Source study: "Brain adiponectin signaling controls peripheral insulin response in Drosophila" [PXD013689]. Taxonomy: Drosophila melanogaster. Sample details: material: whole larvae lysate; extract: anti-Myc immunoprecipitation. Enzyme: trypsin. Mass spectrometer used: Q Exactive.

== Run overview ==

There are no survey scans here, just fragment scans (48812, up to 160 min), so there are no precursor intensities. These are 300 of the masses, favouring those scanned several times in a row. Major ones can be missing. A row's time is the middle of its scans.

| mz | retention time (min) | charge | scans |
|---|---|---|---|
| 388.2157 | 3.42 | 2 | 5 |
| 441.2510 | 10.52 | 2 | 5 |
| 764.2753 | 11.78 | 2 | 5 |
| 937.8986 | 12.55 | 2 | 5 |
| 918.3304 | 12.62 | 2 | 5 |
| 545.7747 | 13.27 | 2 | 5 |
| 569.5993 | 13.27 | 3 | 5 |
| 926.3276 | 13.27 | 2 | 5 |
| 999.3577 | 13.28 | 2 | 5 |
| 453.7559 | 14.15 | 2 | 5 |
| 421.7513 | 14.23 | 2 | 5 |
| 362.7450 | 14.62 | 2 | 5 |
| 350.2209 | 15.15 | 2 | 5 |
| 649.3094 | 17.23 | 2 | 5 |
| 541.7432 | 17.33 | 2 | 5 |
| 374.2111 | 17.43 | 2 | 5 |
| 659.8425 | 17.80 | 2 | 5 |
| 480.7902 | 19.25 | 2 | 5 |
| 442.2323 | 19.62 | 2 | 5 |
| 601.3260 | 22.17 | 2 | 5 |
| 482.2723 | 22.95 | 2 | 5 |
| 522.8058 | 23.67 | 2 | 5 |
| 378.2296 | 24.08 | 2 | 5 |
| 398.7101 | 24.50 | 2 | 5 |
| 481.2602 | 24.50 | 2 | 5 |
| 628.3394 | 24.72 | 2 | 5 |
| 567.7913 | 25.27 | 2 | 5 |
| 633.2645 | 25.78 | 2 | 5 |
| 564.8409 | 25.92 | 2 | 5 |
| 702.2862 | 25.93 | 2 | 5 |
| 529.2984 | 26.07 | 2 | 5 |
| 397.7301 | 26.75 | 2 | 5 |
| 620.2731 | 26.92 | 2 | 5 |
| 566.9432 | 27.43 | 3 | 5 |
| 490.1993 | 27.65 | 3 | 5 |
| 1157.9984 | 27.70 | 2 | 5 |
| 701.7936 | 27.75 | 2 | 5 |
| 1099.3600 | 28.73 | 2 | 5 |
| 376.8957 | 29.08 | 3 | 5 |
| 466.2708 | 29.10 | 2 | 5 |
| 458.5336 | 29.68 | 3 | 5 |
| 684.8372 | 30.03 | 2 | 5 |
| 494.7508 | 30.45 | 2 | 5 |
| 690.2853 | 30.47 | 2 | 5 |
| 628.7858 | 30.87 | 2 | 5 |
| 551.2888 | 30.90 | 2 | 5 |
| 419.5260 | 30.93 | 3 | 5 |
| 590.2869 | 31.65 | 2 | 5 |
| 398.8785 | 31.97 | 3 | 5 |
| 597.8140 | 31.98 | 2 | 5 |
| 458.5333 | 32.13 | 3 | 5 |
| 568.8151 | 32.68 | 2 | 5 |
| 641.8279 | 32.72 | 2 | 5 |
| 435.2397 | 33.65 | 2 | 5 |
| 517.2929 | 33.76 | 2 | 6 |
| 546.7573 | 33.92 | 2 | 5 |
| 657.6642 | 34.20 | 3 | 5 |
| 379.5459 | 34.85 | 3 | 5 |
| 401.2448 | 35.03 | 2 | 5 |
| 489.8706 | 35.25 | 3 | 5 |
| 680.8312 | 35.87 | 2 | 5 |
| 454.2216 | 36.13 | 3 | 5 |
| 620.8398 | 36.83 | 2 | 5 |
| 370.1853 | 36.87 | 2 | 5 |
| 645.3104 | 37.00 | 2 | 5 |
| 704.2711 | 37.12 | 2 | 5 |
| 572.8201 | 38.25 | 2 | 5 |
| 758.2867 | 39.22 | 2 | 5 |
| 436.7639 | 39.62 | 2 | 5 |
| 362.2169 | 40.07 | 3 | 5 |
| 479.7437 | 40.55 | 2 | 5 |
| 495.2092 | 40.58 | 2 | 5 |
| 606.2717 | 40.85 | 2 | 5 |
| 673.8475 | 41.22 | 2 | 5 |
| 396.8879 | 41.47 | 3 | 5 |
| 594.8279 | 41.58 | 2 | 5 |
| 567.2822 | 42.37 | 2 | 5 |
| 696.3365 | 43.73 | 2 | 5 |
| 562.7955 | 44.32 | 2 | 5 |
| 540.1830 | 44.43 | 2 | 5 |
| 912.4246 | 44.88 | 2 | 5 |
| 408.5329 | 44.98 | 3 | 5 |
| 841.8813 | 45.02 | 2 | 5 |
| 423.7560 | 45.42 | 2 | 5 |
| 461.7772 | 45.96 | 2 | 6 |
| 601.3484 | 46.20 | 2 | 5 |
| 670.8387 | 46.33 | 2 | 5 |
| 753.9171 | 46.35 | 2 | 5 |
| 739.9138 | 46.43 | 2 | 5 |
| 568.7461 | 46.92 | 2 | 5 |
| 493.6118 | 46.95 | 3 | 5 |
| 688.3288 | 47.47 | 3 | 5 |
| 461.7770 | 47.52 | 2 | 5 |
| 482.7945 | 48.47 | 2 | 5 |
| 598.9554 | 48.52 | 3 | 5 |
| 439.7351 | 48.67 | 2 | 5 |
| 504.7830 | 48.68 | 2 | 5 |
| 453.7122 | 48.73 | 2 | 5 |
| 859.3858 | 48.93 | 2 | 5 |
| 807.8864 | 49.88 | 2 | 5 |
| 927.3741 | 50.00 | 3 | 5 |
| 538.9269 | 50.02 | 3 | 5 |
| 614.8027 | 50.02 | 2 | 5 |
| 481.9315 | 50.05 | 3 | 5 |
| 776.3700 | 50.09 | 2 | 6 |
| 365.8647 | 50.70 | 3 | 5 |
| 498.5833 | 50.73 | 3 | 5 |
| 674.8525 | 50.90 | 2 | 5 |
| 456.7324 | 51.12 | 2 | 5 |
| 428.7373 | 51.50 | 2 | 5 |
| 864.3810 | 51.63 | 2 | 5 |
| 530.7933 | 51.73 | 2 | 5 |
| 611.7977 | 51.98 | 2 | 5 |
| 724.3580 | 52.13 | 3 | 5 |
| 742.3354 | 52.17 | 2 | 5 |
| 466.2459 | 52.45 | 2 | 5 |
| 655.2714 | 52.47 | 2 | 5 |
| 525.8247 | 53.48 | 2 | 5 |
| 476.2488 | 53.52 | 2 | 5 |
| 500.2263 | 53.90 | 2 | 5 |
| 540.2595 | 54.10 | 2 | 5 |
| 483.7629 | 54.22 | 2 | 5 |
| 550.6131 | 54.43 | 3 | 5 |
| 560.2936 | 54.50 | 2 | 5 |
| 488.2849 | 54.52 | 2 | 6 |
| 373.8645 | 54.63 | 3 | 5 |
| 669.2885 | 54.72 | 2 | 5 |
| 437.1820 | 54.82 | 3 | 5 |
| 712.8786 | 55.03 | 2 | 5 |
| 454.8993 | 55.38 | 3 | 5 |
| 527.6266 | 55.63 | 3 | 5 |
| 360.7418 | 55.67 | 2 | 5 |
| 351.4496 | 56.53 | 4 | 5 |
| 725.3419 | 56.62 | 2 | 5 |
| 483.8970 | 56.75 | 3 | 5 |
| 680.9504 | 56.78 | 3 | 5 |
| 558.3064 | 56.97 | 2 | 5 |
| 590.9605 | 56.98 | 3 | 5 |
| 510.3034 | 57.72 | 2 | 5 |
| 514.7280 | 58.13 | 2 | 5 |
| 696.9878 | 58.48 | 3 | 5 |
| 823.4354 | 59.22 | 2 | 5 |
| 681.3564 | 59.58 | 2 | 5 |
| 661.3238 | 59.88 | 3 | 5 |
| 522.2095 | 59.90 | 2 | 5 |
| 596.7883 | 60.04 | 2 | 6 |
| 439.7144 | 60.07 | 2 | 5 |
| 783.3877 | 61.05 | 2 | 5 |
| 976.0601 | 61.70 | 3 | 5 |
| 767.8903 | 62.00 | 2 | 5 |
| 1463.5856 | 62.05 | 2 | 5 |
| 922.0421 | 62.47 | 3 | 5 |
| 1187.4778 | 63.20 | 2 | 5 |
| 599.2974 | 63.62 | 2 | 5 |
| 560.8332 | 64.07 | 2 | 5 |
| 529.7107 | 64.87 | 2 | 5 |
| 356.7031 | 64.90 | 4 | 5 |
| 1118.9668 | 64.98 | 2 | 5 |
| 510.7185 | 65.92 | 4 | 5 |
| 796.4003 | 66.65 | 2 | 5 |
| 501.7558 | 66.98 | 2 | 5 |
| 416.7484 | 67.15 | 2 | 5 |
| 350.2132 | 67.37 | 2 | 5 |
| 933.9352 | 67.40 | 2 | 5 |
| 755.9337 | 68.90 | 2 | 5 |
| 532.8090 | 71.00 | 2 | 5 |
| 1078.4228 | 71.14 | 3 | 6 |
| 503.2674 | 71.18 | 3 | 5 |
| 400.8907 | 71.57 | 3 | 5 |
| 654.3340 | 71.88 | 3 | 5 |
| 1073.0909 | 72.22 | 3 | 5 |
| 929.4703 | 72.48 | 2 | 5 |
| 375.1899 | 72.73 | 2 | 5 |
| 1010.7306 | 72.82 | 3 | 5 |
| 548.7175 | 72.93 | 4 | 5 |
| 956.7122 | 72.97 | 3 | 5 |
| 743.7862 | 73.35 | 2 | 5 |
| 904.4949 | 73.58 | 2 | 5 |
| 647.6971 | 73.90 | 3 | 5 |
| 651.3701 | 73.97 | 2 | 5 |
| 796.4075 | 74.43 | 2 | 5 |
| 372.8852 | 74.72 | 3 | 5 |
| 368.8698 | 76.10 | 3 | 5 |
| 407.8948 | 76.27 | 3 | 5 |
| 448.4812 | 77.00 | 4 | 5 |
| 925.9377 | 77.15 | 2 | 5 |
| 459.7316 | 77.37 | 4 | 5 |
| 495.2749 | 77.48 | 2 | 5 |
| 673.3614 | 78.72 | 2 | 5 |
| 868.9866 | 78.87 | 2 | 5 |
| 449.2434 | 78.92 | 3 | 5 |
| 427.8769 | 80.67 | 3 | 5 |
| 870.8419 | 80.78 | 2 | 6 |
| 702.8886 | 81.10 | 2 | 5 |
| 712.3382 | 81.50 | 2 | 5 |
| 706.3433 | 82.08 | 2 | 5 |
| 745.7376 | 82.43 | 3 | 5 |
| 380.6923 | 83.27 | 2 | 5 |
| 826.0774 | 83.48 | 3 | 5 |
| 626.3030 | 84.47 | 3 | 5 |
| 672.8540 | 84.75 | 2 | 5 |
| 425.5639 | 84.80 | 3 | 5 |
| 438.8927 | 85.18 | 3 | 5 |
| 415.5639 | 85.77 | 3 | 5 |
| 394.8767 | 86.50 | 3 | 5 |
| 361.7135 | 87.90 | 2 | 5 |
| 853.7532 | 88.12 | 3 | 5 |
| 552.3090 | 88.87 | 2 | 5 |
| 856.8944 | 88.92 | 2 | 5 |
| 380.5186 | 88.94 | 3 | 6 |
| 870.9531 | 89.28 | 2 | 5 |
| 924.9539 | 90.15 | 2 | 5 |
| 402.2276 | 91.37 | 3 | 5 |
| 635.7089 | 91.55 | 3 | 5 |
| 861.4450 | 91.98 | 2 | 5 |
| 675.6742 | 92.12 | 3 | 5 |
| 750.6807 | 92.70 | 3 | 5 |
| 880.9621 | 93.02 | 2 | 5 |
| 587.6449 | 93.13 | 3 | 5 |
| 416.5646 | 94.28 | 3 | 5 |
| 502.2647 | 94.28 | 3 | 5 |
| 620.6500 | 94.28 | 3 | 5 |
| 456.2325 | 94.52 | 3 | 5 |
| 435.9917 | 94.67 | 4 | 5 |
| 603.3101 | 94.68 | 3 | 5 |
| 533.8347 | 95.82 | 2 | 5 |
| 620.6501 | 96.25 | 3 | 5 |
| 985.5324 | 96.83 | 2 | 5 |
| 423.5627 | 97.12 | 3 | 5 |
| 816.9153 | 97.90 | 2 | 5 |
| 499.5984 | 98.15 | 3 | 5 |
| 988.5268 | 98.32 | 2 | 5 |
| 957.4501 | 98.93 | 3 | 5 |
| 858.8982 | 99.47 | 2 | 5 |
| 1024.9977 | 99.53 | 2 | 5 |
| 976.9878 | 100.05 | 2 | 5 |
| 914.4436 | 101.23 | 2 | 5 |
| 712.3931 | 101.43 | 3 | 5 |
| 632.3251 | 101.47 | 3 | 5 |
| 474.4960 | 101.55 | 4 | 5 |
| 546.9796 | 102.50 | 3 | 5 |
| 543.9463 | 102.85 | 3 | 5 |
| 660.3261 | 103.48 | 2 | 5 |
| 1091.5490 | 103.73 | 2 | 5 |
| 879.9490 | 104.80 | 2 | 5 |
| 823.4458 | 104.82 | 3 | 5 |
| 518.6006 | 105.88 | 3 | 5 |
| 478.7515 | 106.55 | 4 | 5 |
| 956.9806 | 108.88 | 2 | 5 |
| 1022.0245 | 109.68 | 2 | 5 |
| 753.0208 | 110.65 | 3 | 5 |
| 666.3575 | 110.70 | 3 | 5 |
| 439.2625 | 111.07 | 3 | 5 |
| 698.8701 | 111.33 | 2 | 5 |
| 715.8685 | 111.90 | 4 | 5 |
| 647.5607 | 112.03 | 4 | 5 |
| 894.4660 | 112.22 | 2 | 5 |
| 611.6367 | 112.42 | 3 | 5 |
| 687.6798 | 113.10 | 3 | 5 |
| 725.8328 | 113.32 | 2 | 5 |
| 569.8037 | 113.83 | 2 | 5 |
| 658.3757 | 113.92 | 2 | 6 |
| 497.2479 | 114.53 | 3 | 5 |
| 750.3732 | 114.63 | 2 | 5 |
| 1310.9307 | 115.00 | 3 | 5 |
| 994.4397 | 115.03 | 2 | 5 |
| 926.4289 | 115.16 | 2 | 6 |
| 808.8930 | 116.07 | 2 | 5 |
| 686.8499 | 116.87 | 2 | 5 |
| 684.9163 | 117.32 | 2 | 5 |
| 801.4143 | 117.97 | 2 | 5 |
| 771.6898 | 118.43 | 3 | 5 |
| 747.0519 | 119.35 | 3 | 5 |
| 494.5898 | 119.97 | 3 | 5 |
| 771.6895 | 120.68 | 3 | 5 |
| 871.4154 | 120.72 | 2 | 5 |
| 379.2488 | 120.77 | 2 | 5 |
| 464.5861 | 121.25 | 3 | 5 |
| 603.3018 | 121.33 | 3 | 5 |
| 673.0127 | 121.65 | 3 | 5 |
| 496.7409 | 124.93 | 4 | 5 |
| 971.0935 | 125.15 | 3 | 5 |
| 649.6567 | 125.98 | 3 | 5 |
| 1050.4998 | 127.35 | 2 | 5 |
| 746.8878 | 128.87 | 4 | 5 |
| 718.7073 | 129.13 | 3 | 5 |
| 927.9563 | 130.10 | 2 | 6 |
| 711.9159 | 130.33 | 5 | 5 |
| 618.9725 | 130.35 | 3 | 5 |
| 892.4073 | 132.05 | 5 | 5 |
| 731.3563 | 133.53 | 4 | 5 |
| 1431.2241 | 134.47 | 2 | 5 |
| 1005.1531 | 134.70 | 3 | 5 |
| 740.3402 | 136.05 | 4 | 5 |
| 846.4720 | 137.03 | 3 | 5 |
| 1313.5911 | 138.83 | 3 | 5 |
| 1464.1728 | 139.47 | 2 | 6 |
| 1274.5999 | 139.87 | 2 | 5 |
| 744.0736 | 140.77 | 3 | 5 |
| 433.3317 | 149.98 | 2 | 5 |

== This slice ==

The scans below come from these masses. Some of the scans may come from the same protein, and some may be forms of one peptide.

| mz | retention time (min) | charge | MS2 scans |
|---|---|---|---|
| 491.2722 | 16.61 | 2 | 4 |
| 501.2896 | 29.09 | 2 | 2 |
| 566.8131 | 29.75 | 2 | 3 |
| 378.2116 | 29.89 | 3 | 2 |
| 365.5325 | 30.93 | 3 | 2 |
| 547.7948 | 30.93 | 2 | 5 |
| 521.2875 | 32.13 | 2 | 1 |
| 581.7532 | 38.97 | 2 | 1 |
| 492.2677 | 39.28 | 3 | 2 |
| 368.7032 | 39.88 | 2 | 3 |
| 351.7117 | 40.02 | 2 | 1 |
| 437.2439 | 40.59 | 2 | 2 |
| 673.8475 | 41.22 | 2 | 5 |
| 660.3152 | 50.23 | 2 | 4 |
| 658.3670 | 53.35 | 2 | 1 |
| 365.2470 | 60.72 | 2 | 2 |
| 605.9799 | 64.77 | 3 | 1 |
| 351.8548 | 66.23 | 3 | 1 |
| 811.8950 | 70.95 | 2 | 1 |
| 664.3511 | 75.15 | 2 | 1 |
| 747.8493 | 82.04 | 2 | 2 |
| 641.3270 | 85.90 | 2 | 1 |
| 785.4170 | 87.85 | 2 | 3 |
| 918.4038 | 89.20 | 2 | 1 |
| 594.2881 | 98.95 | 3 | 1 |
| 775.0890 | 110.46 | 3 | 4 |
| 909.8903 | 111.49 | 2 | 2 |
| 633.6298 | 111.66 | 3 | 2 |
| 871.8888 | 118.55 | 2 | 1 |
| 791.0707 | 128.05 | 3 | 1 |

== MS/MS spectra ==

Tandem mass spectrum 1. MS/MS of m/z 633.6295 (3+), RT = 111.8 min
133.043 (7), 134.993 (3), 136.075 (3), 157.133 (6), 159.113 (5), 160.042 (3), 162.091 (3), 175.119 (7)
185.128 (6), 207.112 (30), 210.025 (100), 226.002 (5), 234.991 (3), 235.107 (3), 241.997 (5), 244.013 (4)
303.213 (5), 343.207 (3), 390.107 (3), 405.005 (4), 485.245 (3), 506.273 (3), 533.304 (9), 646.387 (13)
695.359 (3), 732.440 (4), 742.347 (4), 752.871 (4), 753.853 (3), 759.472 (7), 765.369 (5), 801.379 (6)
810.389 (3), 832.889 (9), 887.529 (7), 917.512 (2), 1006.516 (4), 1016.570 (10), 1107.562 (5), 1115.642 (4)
Peptide call: SFC[+57.0215]DNC[+57.0215]VEQIITEKR (confidence 0.99)
What each peak is: 175.119 y1; 303.213 y2; 533.304 y4; 646.387 y5; 759.472 y6; 887.529 y7; 1016.570 y8; 1115.642 y9; 695.359 y11++; 752.871 y12++; 832.889 y13++; 235.107 b2; 207.112 a2; 390.107 int(C[+57.0215]DN); 133.043 Imm-C(cam)

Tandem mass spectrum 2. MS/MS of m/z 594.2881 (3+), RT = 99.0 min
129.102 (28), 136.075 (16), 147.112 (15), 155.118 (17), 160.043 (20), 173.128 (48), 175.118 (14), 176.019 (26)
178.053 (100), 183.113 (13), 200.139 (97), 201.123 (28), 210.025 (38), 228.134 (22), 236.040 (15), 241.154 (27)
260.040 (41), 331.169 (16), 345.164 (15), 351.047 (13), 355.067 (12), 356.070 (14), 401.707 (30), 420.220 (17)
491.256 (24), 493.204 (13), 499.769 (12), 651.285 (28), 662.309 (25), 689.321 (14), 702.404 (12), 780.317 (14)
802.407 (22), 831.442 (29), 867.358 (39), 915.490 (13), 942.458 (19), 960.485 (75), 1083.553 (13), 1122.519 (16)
Peptide call: SLSGNTVAALSEC[+57.0215]ASTGR (confidence 0.90)
What each peak is: 175.118 y1; 420.220 y4; 491.256 y5; 651.285 y6; 867.358 y8; 1122.519 y11; 201.123 b2; 183.113 b2-H2O; 173.128 a2

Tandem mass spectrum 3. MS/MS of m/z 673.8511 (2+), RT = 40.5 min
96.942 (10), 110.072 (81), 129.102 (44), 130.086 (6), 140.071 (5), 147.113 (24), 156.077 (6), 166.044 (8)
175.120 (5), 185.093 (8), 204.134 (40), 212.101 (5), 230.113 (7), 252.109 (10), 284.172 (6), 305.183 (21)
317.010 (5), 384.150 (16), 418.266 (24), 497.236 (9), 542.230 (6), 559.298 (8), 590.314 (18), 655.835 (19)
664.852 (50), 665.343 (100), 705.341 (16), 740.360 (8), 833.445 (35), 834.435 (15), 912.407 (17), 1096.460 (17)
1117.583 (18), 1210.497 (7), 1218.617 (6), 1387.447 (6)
Peptide call: QTGNIKDGDLTGK (confidence 0.99)
What each peak is: 147.113 y1; 204.134 y2; 305.183 y3; 418.266 y4; 590.314 y6; 705.341 y7; 1117.583 y11; 559.298 y11++; 230.113 b2; 129.102 y1-H2O; 130.086 y1-NH3; 212.101 b2-H2O; 384.150 b4-NH3; 497.236 b5-NH3; 740.360 b7-NH3; 912.407 b9-NH3

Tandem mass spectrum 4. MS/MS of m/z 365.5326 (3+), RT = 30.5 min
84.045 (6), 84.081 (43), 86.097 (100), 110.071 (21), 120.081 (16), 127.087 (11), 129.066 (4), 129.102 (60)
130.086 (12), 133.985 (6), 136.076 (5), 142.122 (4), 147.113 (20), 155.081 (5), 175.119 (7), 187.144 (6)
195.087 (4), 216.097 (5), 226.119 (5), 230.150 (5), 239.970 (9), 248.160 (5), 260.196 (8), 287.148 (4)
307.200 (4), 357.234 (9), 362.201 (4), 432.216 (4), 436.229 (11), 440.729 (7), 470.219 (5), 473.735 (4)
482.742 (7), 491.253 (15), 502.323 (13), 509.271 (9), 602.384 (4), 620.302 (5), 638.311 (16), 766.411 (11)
Peptide call: ITNKEFNTK (confidence 0.99)
What each peak is: 147.113 y1; 248.160 y2; 362.201 y3; 509.271 y4; 638.311 y5; 766.411 y6; 440.729 y7++; 491.253 y8++; 129.102 y1-H2O; 130.086 y1-NH3; 230.150 y2-H2O; 620.302 y5-H2O; 432.216 y7-NH3++; 482.742 y8-NH3++; 187.144 a2; 216.097 int(TN); 84.045 Imm-E-H2O; 84.081 Imm-K-NH3; 86.097 Imm-L/I; 120.081 Imm-F

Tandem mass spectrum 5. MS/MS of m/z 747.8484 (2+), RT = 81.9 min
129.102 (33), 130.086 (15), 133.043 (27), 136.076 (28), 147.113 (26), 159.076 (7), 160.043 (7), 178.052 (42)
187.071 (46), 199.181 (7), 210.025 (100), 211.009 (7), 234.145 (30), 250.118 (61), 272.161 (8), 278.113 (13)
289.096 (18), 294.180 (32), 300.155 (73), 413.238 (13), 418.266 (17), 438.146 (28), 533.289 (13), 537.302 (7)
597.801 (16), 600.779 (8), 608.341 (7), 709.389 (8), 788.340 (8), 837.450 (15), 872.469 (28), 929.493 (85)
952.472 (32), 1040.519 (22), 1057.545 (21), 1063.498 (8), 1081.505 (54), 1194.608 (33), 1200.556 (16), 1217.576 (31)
Peptide call: NYC[+57.0215]QGPEIDAISK (confidence 0.99)
What each peak is: 147.113 y1; 234.145 y2; 418.266 y4; 533.289 y5; 872.469 y8; 929.493 y9; 1057.545 y10; 1217.576 y11; 278.113 b2; 438.146 b3; 129.102 y1-H2O; 130.086 y1-NH3; 1040.519 y10-NH3; 1200.556 y11-NH3; 600.779 y11-NH3++; 250.118 a2; 272.161 int(AIS); 289.096 int(C[+57.0215]Q); 133.043 Imm-C(cam); 136.076 Imm-Y
Probably mixed in: DALIEDQTAKDFK (2+, m/z 747.38): 187.071 b2; 294.180 y2; 300.155 b3; 413.238 b4; 537.302 y4; 608.341 y5; 709.389 y6; 837.450 y7; 952.472 y8

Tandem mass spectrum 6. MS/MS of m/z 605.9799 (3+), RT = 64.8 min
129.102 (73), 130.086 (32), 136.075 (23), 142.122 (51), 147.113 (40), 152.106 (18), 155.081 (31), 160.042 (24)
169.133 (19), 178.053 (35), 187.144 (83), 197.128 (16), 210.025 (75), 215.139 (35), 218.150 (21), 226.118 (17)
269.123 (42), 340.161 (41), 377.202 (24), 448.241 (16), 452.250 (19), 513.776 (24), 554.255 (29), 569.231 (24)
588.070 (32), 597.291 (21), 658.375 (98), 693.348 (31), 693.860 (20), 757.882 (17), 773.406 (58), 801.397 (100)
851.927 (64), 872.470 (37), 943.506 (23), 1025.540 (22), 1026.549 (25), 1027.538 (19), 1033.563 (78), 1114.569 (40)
Peptide call: LTSESQHPQDKISFAK (confidence 0.90)
What each peak is: 147.113 y1; 218.150 y2; 452.250 y4; 1033.563 y9; 757.882 y13++; 801.397 y14++; 851.927 y15++; 215.139 b2; 129.102 y1-H2O; 130.086 y1-NH3; 197.128 b2-H2O; 187.144 a2

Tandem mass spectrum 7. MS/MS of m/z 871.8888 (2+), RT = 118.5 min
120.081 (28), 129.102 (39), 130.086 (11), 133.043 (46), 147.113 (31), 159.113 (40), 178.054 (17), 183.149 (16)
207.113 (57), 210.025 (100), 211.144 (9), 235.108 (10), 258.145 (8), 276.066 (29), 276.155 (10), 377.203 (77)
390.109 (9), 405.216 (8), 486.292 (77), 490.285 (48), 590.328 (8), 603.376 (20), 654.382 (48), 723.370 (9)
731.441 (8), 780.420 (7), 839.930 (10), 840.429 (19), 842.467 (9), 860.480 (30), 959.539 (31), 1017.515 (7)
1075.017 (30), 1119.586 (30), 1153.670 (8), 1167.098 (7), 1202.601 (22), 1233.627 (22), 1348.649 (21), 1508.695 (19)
Against scan 1, this peptide measures about 156.10 Da lighter. Recurring here: that scan's b2. Shifted by that mass: scan 1's y2 to 147.113 (y1 here), y4 to 377.203 (y3 here), y5 to 490.285 (y4 here), y6 to 603.376 (y5 here), y7 to 731.441 (y6 here).
Peptide call: SFC[+57.0215]DNC[+57.0215]VEQIITEK (confidence 0.99)
What each peak is: 147.113 y1; 276.155 y2; 377.203 y3; 490.285 y4; 603.376 y5; 731.441 y6; 860.480 y7; 959.539 y8; 1119.586 y9; 1233.627 y10; 1348.649 y11; 1508.695 y12; 235.108 b2; 129.102 y1-H2O; 130.086 y1-NH3; 258.145 y2-H2O; 842.467 y7-H2O; 207.113 a2; 276.066 int(C[+57.0215]D); 390.109 int(C[+57.0215]DN); 120.081 Imm-F; 133.043 Imm-C(cam)

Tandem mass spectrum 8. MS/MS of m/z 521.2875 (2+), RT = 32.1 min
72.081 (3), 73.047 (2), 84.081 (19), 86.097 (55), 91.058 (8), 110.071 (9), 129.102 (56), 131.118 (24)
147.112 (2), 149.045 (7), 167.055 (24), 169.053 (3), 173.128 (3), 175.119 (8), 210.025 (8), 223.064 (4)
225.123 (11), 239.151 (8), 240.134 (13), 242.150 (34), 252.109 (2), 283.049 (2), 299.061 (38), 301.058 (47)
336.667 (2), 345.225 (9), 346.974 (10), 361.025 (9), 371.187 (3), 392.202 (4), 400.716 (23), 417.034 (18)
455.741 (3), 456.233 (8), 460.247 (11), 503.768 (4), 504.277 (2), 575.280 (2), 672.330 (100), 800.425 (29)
Peptide call: LQKPDDVAR (confidence 0.99)
What each peak is: 175.119 y1; 345.225 y3; 460.247 y4; 575.280 y5; 672.330 y6; 336.667 y6++; 800.425 y7; 400.716 y7++; 242.150 b2; 392.202 y7-NH3++; 455.741 y8-H2O++; 456.233 y8-NH3++; 225.123 b2-NH3; 72.081 Imm-V; 84.081 Imm-K-NH3; 86.097 Imm-L/I

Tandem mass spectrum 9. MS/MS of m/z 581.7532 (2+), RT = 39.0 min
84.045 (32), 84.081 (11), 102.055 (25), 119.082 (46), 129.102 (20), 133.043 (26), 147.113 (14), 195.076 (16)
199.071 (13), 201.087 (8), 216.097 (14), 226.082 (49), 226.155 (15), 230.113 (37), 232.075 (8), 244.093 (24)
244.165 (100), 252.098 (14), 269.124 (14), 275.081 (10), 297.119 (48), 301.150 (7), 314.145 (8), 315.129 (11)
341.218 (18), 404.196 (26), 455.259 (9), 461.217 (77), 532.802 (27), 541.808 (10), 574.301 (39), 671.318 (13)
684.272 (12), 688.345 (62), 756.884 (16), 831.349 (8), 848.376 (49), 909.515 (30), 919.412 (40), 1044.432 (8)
Peptide call: ENAC[+57.0215]NLGC[+57.0215]PK (confidence 0.99)
What each peak is: 147.113 y1; 244.165 y2; 404.196 y3; 461.217 y4; 574.301 y5; 688.345 y6; 848.376 y7; 919.412 y8; 244.093 b2; 315.129 b3; 129.102 y1-H2O; 226.155 y2-H2O; 671.318 y6-NH3; 831.349 y7-NH3; 226.082 b2-H2O; 297.119 b3-H2O; 684.272 b6-H2O; 102.055 a1; 216.097 a2; 232.075 int(AC[+57.0215]); 275.081 int(C[+57.0215]N); 84.045 Imm-E-H2O; 84.081 Imm-K-NH3; 133.043 Imm-C(cam)

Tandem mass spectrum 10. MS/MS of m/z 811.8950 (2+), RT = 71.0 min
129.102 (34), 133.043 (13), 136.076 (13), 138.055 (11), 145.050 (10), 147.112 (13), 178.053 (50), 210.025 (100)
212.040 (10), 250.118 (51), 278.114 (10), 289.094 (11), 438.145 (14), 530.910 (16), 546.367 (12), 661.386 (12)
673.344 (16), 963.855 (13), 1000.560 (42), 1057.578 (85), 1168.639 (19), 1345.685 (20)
Relative to scan 5, the neutral mass is about 128.09 Da heavier. The peaks in common include scan 5's b2, b3 and y1. Moved by the same mass: scan 5's y4 to 546.367 (y5 here), y5 to 661.386 (y6 here), y8 to 1000.560 (y9 here), y9 to 1057.578 (y10 here), y11 to 1345.685 (y12 here).
Peptide call: NYC[+57.0215]QGPEIDAISKK (confidence 0.99)
What each peak is: 147.112 y1; 546.367 y5; 661.386 y6; 1000.560 y9; 1057.578 y10; 1345.685 y12; 673.344 y12++; 278.114 b2; 438.145 b3; 129.102 y1-H2O; 1168.639 y11-NH3; 250.118 a2; 289.094 int(C[+57.0215]Q); 133.043 Imm-C(cam); 136.076 Imm-Y

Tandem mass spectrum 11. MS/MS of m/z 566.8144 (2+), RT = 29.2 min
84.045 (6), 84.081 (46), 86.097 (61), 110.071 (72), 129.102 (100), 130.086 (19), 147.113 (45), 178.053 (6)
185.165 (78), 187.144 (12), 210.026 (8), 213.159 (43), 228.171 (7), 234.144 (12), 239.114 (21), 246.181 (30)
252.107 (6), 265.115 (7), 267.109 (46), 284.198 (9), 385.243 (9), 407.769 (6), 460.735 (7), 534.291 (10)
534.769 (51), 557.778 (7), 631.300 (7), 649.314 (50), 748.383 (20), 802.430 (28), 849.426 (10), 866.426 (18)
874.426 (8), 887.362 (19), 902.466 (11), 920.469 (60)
Peptide call: LVATVDGKDSK (confidence 0.99)
What each peak is: 147.113 y1; 234.144 y2; 534.291 y5; 649.314 y6; 748.383 y7; 849.426 y8; 920.469 y9; 460.735 y9++; 213.159 b2; 284.198 b3; 385.243 b4; 129.102 y1-H2O; 130.086 y1-NH3; 631.300 y6-H2O; 902.466 y9-H2O; 185.165 a2; 84.081 Imm-K-NH3; 86.097 Imm-L/I

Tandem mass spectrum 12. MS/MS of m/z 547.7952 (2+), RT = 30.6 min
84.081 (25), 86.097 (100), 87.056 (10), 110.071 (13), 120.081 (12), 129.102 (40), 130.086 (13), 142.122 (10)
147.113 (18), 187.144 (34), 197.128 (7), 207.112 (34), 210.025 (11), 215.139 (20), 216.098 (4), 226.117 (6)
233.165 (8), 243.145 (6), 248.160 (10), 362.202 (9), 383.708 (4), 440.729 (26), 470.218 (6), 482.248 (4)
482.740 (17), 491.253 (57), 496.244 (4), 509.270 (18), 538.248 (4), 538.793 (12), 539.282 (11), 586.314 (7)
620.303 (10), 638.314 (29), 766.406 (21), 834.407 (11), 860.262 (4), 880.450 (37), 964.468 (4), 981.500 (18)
Same neutral mass as scan 4, in a different charge state and at about the same time. Recurring here: scan 4's y1, y2, y3, y4, y5, y6, y7++ and y8++.
Peptide call: ITNKEFNTK (confidence 0.99)
What each peak is: 147.113 y1; 248.160 y2; 362.202 y3; 509.270 y4; 638.314 y5; 766.406 y6; 383.708 y6++; 880.450 y7; 440.729 y7++; 981.500 y8; 491.253 y8++; 215.139 b2; 586.314 b5; 129.102 y1-H2O; 130.086 y1-NH3; 620.303 y5-H2O; 964.468 y8-NH3; 482.248 y8-H2O++; 482.740 y8-NH3++; 197.128 b2-H2O; 187.144 a2; 538.793 prec-H2O++; 539.282 prec-NH3++; 216.098 int(TN); 243.145 int(NK); 84.081 Imm-K-NH3; 86.097 Imm-L/I; 87.056 Imm-N; 120.081 Imm-F

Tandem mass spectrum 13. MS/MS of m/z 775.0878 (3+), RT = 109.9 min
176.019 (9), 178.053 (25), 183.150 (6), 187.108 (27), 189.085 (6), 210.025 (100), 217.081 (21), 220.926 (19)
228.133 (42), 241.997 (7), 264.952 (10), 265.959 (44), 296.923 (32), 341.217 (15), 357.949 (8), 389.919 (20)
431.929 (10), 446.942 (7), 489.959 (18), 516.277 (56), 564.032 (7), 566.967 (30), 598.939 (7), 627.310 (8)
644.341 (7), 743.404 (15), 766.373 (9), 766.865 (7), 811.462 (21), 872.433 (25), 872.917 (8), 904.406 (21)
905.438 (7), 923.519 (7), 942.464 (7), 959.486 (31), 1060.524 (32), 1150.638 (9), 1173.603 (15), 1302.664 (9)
Peptide call: VQILDKNPIEITSEVQPNSAK (confidence 0.99)
What each peak is: 516.277 y5; 644.341 y6; 743.404 y7; 872.433 y8; 959.486 y9; 1060.524 y10; 1173.603 y11; 1302.664 y12; 228.133 b2; 341.217 b3; 811.462 b7; 1150.638 b10; 627.310 y6-NH3; 942.464 y9-NH3

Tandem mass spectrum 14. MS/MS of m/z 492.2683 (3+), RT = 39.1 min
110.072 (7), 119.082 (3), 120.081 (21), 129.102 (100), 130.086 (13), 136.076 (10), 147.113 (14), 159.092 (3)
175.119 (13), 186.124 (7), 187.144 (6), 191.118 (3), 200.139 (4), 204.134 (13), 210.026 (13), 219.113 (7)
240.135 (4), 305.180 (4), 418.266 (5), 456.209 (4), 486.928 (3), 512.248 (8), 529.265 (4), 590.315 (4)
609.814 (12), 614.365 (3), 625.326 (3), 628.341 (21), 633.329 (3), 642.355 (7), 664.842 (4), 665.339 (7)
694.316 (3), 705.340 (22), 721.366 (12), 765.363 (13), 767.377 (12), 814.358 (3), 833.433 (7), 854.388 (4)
Relative to scan 3, this peptide measures about 128.10 Da heavier. Recurring here: that scan's y1, y2, y3, y4, y6 and y7.
Peptide call: KQTGNIKDGDLTGK (confidence 0.99)
What each peak is: 147.113 y1; 204.134 y2; 305.180 y3; 418.266 y4; 590.315 y6; 705.340 y7; 833.433 y8; 609.814 y12++; 529.265 b5; 642.355 b6; 664.842 b13++; 129.102 y1-H2O; 130.086 y1-NH3; 186.124 y2-H2O; 665.339 y13-NH3++; 240.135 b2-NH3; 120.081 b2-H2O++; 512.248 b5-NH3; 625.326 b6-NH3; 614.365 a6

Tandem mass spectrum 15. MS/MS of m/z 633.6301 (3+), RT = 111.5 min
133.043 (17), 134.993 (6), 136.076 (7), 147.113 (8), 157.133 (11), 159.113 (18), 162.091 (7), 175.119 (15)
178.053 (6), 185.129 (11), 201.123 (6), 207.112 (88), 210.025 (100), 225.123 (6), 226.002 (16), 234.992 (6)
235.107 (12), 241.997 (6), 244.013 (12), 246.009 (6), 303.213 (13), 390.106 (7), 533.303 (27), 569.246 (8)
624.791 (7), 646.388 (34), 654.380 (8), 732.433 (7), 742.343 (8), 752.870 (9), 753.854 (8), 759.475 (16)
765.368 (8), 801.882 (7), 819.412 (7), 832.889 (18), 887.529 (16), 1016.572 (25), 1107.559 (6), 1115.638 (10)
Same precursor as scan 1 and at about the same time. Shared peaks include that scan's y4, y5, y6, y7, y8, y9, y12++ and y13++.
Peptide call: SFC[+57.0215]DNC[+57.0215]VEQIITEKR (confidence 0.99)
What each peak is: 175.119 y1; 303.213 y2; 533.303 y4; 646.388 y5; 759.475 y6; 887.529 y7; 1016.572 y8; 1115.638 y9; 752.870 y12++; 832.889 y13++; 235.107 b2; 207.112 a2; 390.106 int(C[+57.0215]DN); 133.043 Imm-C(cam)

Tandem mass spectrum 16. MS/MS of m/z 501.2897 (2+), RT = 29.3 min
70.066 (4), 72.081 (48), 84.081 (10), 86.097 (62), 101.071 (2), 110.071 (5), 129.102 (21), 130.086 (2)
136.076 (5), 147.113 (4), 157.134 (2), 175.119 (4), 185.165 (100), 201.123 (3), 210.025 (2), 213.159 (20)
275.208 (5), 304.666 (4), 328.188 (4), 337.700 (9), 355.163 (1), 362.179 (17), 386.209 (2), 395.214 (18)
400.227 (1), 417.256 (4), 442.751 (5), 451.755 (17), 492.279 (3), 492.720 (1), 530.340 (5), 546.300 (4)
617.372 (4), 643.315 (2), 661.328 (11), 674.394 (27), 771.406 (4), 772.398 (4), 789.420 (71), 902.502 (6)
Peptide call: VIDGSINRK (confidence 0.99)
What each peak is: 147.113 y1; 417.256 y3; 530.340 y4; 617.372 y5; 674.394 y6; 337.700 y6++; 789.420 y7; 395.214 y7++; 902.502 y8; 451.755 y8++; 213.159 b2; 328.188 b3; 129.102 y1-H2O; 130.086 y1-NH3; 400.227 y3-NH3; 771.406 y7-H2O; 772.398 y7-NH3; 386.209 y7-H2O++; 442.751 y8-H2O++; 185.165 a2; 201.123 int(SI); 72.081 Imm-V; 84.081 Imm-K-NH3; 86.097 Imm-L/I

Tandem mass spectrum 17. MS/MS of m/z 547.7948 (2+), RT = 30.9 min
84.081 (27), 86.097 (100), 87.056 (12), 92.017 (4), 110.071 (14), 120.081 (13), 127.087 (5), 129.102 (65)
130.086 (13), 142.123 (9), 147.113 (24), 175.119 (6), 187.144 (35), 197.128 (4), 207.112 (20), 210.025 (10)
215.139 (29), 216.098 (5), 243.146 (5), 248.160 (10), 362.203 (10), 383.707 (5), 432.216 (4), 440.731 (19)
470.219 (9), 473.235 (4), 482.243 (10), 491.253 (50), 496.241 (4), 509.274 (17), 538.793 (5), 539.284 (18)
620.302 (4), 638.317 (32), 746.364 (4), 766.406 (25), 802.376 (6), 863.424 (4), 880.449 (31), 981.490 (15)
Same precursor as scan 12 and at about the same time. Shared peaks include that scan's y4, y5, y6, y6++, y7, y7++, y8 and y8++.
Peptide call: ITNKEFNTK (confidence 0.99)
What each peak is: 147.113 y1; 248.160 y2; 362.203 y3; 509.274 y4; 638.317 y5; 766.406 y6; 383.707 y6++; 880.449 y7; 440.731 y7++; 981.490 y8; 491.253 y8++; 215.139 b2; 129.102 y1-H2O; 130.086 y1-NH3; 620.302 y5-H2O; 863.424 y7-NH3; 432.216 y7-NH3++; 482.243 y8-H2O++; 197.128 b2-H2O; 187.144 a2; 538.793 prec-H2O++; 539.284 prec-NH3++; 216.098 int(TN); 243.146 int(NK); 473.235 int(TNKE); 84.081 Imm-K-NH3; 86.097 Imm-L/I; 87.056 Imm-N; 120.081 Imm-F

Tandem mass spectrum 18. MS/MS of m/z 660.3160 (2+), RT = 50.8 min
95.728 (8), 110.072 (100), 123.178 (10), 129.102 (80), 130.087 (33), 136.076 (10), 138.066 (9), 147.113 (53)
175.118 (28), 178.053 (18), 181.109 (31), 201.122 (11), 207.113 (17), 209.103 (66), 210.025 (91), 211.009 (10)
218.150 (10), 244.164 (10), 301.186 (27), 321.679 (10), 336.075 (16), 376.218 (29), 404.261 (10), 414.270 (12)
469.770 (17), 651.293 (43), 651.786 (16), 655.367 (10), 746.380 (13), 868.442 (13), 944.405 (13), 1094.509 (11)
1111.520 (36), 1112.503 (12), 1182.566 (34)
Peptide call: HAQDYSLEASAK (confidence 0.99)
What each peak is: 147.113 y1; 218.150 y2; 376.218 y4; 868.442 y8; 1111.520 y10; 1182.566 y11; 209.103 b2; 944.405 b8; 129.102 y1-H2O; 130.087 y1-NH3; 201.122 y2-NH3; 1094.509 y10-NH3; 181.109 a2; 110.072 Imm-H; 136.076 Imm-Y

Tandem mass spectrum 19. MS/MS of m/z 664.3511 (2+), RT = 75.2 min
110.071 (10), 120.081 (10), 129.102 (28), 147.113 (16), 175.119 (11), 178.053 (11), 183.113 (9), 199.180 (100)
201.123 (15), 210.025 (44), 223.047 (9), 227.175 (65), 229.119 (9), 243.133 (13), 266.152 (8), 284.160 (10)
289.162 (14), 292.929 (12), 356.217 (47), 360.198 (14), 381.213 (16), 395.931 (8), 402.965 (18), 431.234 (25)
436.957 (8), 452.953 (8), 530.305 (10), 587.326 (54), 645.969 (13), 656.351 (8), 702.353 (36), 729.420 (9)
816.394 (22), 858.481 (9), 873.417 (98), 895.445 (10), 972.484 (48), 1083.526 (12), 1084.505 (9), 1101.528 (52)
Peptide call: LIEVGNN[+0.9840]GVAAGGR (confidence 0.99)
What each peak is: 175.119 y1; 289.162 y3; 360.198 y4; 431.234 y5; 530.305 y6; 587.326 y7; 702.353 y8; 816.394 y9; 873.417 y10; 972.484 y11; 1101.528 y12; 227.175 b2; 356.217 b3; 1083.526 y12-H2O; 1084.505 y12-NH3; 199.180 a2; 201.123 int(EV-CO); 229.119 int(EV); 243.133 int(IE)

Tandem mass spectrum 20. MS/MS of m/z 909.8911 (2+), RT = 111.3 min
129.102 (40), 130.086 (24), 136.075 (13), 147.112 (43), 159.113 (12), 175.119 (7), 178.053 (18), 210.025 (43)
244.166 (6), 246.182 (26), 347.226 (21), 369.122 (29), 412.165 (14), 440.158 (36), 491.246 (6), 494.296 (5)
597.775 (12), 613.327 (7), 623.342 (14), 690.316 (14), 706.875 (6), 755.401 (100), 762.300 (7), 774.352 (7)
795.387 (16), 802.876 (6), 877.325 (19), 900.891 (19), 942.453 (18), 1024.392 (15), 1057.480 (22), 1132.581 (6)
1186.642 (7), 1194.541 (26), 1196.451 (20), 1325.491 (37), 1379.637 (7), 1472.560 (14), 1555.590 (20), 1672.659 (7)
Peptide call: C[+39.9949]AGPAGQHDFGDEFTVK (confidence 0.75) or something unlisted (confidence 0.25)
What each peak is: 147.112 y1; 246.182 y2; 347.226 y3; 494.296 y4; 623.342 y5; 795.387 y7; 942.453 y8; 1057.480 y9; 1194.541 y10; 597.775 y10++; 1379.637 y12; 690.316 y12++; 774.352 y14++; 802.876 y15++; 369.122 b4; 440.158 b5; 762.300 b8; 877.325 b9; 1024.392 b10; 1196.451 b12; 1325.491 b13; 1472.560 b14; 1672.659 b16; 129.102 y1-H2O; 130.086 y1-NH3; 1555.590 b15-H2O; 412.165 a5; 900.891 prec-H2O++

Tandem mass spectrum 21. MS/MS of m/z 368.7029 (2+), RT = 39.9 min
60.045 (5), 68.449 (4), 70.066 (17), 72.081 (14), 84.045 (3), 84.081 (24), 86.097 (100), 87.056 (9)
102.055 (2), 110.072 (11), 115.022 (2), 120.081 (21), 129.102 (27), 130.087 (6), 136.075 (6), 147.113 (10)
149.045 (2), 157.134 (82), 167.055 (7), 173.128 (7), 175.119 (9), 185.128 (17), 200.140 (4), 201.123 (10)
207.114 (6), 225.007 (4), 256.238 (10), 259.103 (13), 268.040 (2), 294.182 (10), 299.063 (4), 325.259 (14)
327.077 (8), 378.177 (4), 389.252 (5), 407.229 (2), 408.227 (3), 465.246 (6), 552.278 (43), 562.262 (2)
Peptide call: ALSGNFK (confidence 0.85) or something unlisted (confidence 0.15)
What each peak is: 147.113 y1; 294.182 y2; 408.227 y3; 465.246 y4; 552.278 y5; 185.128 b2; 129.102 y1-H2O; 130.087 y1-NH3; 157.134 a2; 173.128 int(LS-CO); 201.123 int(LS); 259.103 int(SGN); 60.045 Imm-S; 84.081 Imm-K-NH3; 86.097 Imm-L/I; 87.056 Imm-N; 120.081 Imm-F

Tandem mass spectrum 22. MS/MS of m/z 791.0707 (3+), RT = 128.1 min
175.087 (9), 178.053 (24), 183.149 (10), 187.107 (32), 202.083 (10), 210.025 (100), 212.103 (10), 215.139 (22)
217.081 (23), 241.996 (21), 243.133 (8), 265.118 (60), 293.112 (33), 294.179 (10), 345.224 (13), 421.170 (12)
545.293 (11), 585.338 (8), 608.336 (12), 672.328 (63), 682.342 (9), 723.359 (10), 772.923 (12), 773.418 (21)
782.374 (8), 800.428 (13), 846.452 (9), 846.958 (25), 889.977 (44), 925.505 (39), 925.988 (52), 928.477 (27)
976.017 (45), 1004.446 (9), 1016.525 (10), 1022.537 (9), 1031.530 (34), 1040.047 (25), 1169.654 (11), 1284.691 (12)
Relative to scan 8, this peptide measures about 1329.63 Da heavier. Shared peaks include scan 8's y3, y6 and y7.
Peptide call: YEQTASFFIDKLQKPDDVAR (confidence 0.99)
What each peak is: 345.224 y3; 672.328 y6; 800.428 y7; 928.477 y8; 1169.654 y10; 585.338 y10++; 1284.691 y11; 772.923 y13++; 846.452 y14++; 889.977 y15++; 925.505 y16++; 976.017 y17++; 1040.047 y18++; 293.112 b2; 421.170 b3; 1031.530 y18-NH3++; 265.118 a2; 773.418 y13++ M+1

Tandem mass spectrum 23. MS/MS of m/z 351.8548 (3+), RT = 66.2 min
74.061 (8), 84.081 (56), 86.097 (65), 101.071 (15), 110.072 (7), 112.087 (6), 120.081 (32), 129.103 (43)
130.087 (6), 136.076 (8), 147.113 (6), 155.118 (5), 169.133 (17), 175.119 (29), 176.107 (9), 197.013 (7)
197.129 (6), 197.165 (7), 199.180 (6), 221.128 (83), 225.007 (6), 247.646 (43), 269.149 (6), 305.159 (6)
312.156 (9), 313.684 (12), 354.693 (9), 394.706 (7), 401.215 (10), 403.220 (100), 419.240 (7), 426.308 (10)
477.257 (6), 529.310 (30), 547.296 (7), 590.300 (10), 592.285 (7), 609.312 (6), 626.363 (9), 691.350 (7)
Peptide call: TFPVDYRR (confidence 0.99)
What each peak is: 175.119 y1; 247.646 y3++; 609.312 y4; 305.159 y4++; 354.693 y5++; 403.220 y6++; 269.149 y6+++; 477.257 y3-NH3; 592.285 y4-NH3; 691.350 y5-NH3; 394.706 y6-NH3++; 74.061 a1; 221.128 a2; 169.133 int(PV-CO); 197.129 int(PV); 312.156 int(PVD); 112.087 Imm-R-NH3; 120.081 Imm-F; 136.076 Imm-Y

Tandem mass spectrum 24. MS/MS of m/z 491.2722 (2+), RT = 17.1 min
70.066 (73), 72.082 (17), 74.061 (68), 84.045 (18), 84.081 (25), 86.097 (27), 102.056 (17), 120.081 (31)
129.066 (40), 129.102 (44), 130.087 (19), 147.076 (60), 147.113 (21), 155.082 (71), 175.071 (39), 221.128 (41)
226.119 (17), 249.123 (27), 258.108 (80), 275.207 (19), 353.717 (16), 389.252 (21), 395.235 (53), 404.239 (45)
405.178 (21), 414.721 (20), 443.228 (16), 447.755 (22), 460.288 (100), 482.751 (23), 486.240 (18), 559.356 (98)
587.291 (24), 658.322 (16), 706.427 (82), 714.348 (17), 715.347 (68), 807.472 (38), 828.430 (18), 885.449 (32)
Peptide call: SSTFVANKK (confidence 0.99)
What each peak is: 147.113 y1; 275.207 y2; 389.252 y3; 460.288 y4; 559.356 y5; 706.427 y6; 353.717 y6++; 807.472 y7; 404.239 y7++; 447.755 y8++; 175.071 b2; 129.102 y1-H2O; 130.087 y1-NH3; 395.235 y7-H2O++; 258.108 b3-H2O; 405.178 b4-H2O; 147.076 a2; 221.128 int(TF-CO); 249.123 int(TF); 72.082 Imm-V; 74.061 Imm-T; 84.081 Imm-K-NH3; 120.081 Imm-F

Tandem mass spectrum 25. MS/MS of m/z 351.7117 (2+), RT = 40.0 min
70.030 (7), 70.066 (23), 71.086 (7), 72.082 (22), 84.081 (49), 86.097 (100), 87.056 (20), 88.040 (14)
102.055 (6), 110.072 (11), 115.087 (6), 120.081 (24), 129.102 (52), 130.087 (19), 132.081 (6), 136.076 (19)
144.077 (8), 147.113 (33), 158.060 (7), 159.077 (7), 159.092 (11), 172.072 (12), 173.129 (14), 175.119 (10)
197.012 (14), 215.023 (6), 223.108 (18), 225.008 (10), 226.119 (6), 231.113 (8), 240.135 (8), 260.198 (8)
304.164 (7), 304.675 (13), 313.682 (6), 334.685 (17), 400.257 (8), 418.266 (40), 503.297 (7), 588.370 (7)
Peptide call: NGLGTLK (confidence 0.99)
What each peak is: 147.113 y1; 260.198 y2; 418.266 y4; 588.370 y6; 172.072 b2; 129.102 y1-H2O; 130.087 y1-NH3; 400.257 y4-H2O; 87.056 a1; 144.077 a2; 84.081 Imm-K-NH3; 86.097 Imm-L/I

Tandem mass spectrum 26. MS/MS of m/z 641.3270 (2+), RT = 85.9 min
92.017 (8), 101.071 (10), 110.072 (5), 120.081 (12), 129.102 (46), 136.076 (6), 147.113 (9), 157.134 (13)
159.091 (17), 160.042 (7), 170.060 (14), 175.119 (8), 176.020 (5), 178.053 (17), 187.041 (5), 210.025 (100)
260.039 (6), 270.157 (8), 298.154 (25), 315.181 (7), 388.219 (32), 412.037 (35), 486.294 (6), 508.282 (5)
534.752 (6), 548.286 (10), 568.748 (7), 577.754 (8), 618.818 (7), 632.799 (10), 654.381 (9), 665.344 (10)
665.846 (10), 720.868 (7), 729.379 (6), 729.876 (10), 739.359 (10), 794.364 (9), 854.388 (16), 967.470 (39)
Peptide call: WKLDYSTPGSK (confidence 0.99)
What each peak is: 147.113 y1; 388.219 y4; 739.359 y7; 854.388 y8; 967.470 y9; 548.286 y10++; 315.181 b2; 129.102 y1-H2O; 298.154 b2-NH3; 136.076 Imm-Y; 159.091 Imm-W

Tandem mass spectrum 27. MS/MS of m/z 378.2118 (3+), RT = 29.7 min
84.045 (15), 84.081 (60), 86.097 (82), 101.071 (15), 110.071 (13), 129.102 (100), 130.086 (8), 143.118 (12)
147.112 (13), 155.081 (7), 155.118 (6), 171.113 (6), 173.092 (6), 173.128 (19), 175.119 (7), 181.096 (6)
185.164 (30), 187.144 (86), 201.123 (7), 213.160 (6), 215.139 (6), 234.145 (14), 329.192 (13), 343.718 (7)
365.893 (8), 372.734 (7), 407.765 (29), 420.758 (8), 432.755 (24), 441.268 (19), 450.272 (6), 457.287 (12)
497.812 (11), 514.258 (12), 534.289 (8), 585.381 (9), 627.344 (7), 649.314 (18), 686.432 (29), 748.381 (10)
The same neutral mass as scan 11, at another charge. Shared peaks include scan 11's b2, y1, y2, y5, y6 and y7.
Peptide call: LVATVDGKDSK (confidence 0.99)
What each peak is: 147.112 y1; 234.145 y2; 534.289 y5; 649.314 y6; 748.381 y7; 213.160 b2; 129.102 y1-H2O; 130.086 y1-NH3; 185.164 a2; 84.081 Imm-K-NH3; 86.097 Imm-L/I

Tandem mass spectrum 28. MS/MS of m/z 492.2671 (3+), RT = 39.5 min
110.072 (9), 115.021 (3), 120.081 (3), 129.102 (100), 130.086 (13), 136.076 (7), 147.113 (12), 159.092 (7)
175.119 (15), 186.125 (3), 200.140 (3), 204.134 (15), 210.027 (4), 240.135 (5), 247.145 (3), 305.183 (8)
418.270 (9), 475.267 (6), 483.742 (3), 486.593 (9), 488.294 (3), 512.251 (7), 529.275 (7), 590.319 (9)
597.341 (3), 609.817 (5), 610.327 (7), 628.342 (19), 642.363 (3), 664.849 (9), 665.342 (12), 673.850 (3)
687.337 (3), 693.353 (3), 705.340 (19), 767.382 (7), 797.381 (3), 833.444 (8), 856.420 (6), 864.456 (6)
Same precursor as scan 14 and at about the same time. Shared peaks include that scan's y1, y2, y3, y4, y6, y7, y8 and y12++.
Peptide call: KQTGNIKDGDLTGK (confidence 0.99)
What each peak is: 147.113 y1; 204.134 y2; 305.183 y3; 418.270 y4; 590.319 y6; 705.340 y7; 833.444 y8; 609.817 y12++; 673.850 y13++; 529.275 b5; 642.363 b6; 664.849 b13++; 129.102 y1-H2O; 130.086 y1-NH3; 186.125 y2-H2O; 687.337 y7-H2O; 665.342 y13-NH3++; 240.135 b2-NH3; 120.081 b2-H2O++; 512.251 b5-NH3; 486.593 prec-NH3+++

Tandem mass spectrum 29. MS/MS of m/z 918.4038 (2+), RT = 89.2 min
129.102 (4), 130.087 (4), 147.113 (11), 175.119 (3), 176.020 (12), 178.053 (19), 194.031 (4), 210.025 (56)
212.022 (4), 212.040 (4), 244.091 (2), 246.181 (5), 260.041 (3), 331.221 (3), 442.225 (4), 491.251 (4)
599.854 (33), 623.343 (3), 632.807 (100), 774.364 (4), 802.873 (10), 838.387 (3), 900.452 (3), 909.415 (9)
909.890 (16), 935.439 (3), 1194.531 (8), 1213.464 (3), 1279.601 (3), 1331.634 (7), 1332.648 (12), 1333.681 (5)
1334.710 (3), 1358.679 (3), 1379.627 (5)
Peptide call: C[+57.0215]AGPAGQHDFGDEFTVK (confidence 0.99)
What each peak is: 147.113 y1; 246.181 y2; 623.343 y5; 1194.531 y10; 1379.627 y12; 774.364 y14++; 802.873 y15++; 838.387 y16++; 1213.464 b12; 129.102 y1-H2O; 130.087 y1-NH3; 909.415 prec-H2O++; 909.890 prec-NH3++

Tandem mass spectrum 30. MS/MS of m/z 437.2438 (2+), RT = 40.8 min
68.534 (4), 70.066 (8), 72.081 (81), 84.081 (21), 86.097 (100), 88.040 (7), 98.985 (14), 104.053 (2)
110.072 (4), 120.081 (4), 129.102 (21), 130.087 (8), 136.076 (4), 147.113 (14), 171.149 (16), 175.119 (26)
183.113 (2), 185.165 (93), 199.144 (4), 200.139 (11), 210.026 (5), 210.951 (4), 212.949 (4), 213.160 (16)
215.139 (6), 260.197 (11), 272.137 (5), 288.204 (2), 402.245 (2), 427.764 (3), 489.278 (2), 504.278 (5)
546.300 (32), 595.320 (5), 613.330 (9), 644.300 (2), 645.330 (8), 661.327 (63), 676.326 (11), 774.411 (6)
Against scan 16, this peptide measures about 128.09 Da lighter. Shared peaks include that scan's b2. Moved by the same mass: that scan's y4 to 402.245 (y3 here), y5 to 489.278 (y4 here), y6 to 546.300 (y5 here), y7 to 661.327 (y6 here), y8 to 774.411 (y7 here).
Peptide call: VIDGSINR (confidence 0.99)
What each peak is: 175.119 y1; 402.245 y3; 489.278 y4; 546.300 y5; 661.327 y6; 774.411 y7; 213.160 b2; 272.137 y2-NH3; 644.300 y6-NH3; 185.165 a2; 72.081 Imm-V; 86.097 Imm-L/I; 88.040 Imm-D

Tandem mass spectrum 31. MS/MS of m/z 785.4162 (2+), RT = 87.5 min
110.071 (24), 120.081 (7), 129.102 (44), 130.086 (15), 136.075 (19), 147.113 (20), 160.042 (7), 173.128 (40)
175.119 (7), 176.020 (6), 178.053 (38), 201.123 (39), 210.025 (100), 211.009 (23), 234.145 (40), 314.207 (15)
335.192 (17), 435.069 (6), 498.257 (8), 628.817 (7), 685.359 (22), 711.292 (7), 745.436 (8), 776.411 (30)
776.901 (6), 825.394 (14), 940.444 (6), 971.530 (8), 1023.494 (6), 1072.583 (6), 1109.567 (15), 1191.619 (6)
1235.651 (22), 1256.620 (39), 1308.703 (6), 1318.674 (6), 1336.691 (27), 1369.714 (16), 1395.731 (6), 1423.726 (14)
Peptide call: SLIFQRPETYTSK (confidence 0.99)
What each peak is: 147.113 y1; 234.145 y2; 335.192 y3; 498.257 y4; 825.394 y7; 1109.567 y9; 1256.620 y10; 628.817 y10++; 1369.714 y11; 685.359 y11++; 201.123 b2; 314.207 b3; 745.436 b6; 971.530 b8; 1072.583 b9; 1235.651 b10; 1336.691 b11; 1423.726 b12; 129.102 y1-H2O; 130.086 y1-NH3; 1318.674 b11-H2O; 173.128 a2; 1308.703 a11; 1395.731 a12; 776.411 prec-H2O++; 776.901 prec-NH3++; 120.081 Imm-F; 136.075 Imm-Y

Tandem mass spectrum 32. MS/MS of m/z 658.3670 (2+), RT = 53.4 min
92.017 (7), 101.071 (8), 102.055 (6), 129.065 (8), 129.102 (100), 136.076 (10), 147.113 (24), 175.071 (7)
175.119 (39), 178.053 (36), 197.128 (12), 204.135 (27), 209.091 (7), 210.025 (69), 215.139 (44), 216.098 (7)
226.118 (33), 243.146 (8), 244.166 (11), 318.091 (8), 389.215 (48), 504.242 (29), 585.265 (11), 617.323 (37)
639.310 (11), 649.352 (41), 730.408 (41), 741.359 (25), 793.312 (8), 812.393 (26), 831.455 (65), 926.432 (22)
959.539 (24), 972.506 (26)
Peptide call: ELNKTIIDGQGK (confidence 0.99)
What each peak is: 147.113 y1; 204.135 y2; 389.215 y4; 504.242 y5; 617.323 y6; 730.408 y7; 831.455 y8; 959.539 y9; 129.102 y1-H2O; 102.055 a1; 215.139 a2; 649.352 prec-H2O++; 243.146 int(NK); 101.071 Imm-Q

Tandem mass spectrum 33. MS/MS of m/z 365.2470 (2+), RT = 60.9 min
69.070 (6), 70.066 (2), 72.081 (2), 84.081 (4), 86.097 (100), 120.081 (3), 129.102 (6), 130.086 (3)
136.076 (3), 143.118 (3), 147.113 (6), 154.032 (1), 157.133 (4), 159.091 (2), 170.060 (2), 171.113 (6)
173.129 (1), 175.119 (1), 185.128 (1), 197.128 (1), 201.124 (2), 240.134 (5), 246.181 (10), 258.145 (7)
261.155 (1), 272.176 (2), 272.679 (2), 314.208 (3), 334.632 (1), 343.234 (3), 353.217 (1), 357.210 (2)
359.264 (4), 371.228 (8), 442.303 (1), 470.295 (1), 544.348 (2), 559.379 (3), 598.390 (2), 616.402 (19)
Peptide call: IGSIIVK (confidence 0.98)
What each peak is: 147.113 y1; 246.181 y2; 359.264 y3; 559.379 y5; 616.402 y6; 171.113 b2; 258.145 b3; 371.228 b4; 129.102 y1-H2O; 130.086 y1-NH3; 598.390 y6-H2O; 240.134 b3-H2O; 353.217 b4-H2O; 143.118 a2; 343.234 a4; 173.129 int(SI-CO); 201.124 int(SI); 314.208 int(SII); 72.081 Imm-V; 84.081 Imm-K-NH3; 86.097 Imm-L/I

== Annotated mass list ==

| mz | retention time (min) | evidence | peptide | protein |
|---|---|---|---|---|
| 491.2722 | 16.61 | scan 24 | SSTFVANKK | apolpp |
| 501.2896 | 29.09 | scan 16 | VIDGSINRK | apolpp |
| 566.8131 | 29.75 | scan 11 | LVATVDGKDSK | apolpp |
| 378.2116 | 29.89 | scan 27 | LVATVDGKDSK | apolpp |
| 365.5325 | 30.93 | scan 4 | ITNKEFNTK | apolpp |
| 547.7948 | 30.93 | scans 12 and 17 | ITNKEFNTK | apolpp |
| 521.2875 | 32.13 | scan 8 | LQKPDDVAR | apolpp |
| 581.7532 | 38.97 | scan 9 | ENAC[+57.0215]NLGC[+57.0215]PK | apolpp |
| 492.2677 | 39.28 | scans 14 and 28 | KQTGNIKDGDLTGK | apolpp |
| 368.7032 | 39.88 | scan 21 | ALSGNFK | apolpp |
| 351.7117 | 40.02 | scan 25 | NGLGTLK | apolpp |
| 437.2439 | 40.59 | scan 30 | VIDGSINR | apolpp |
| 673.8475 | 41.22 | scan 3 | QTGNIKDGDLTGK | apolpp |
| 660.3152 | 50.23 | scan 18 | HAQDYSLEASAK | apolpp |
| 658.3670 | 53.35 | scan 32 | ELNKTIIDGQGK | apolpp |
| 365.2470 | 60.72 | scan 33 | IGSIIVK | apolpp |
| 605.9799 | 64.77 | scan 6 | LTSESQHPQDKISFAK | apolpp |
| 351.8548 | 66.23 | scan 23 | TFPVDYRR | apolpp |
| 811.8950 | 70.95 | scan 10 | NYC[+57.0215]QGPEIDAISKK | apolpp |
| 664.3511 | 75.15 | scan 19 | LIEVGNN[+0.9840]GVAAGGR | apolpp |
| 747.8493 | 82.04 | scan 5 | NYC[+57.0215]QGPEIDAISK | apolpp |
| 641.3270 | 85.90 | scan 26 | WKLDYSTPGSK | apolpp |
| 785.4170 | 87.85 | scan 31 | SLIFQRPETYTSK | apolpp |
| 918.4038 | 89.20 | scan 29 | C[+57.0215]AGPAGQHDFGDEFTVK | apolpp |
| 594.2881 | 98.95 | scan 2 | SLSGNTVAALSEC[+57.0215]ASTGR | apolpp |
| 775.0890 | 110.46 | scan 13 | VQILDKNPIEITSEVQPNSAK | apolpp |
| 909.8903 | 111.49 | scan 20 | C[+39.9949]AGPAGQHDFGDEFTVK (uncertain) | apolpp, if the peptide is right |
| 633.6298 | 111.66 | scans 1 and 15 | SFC[+57.0215]DNC[+57.0215]VEQIITEKR | apolpp |
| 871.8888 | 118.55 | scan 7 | SFC[+57.0215]DNC[+57.0215]VEQIITEK | apolpp |
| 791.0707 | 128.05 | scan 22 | YEQTASFFIDKLQKPDDVAR | apolpp |

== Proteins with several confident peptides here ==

- Scans 1, 2, 3, 4, 5, 6, 7, 8, 9, 10, 11, 12, 13, 14, 15, 16, 17, 18, 19, 21, 22, 23, 24, 25, 26, 27, 28, 29, 30, 31, 32 and 33: 27 peptides of Apolipophorins (apolpp, Q9V496). These scans cover residues 26-35, 284-296, 433-446, 477-494, 598-605, 690-703, 1010-1020, 1283-1289, 1296-1307, 1401-1416, 1540-1548, 1774-1787, 1977-1988, 1995-2001, 2029-2044, 2161-2180, 2344-2364, 3037-3053, 3137-3151, 3250-3260 and 3339-3347 of its 3351 residues. Scan 20 may belong here too.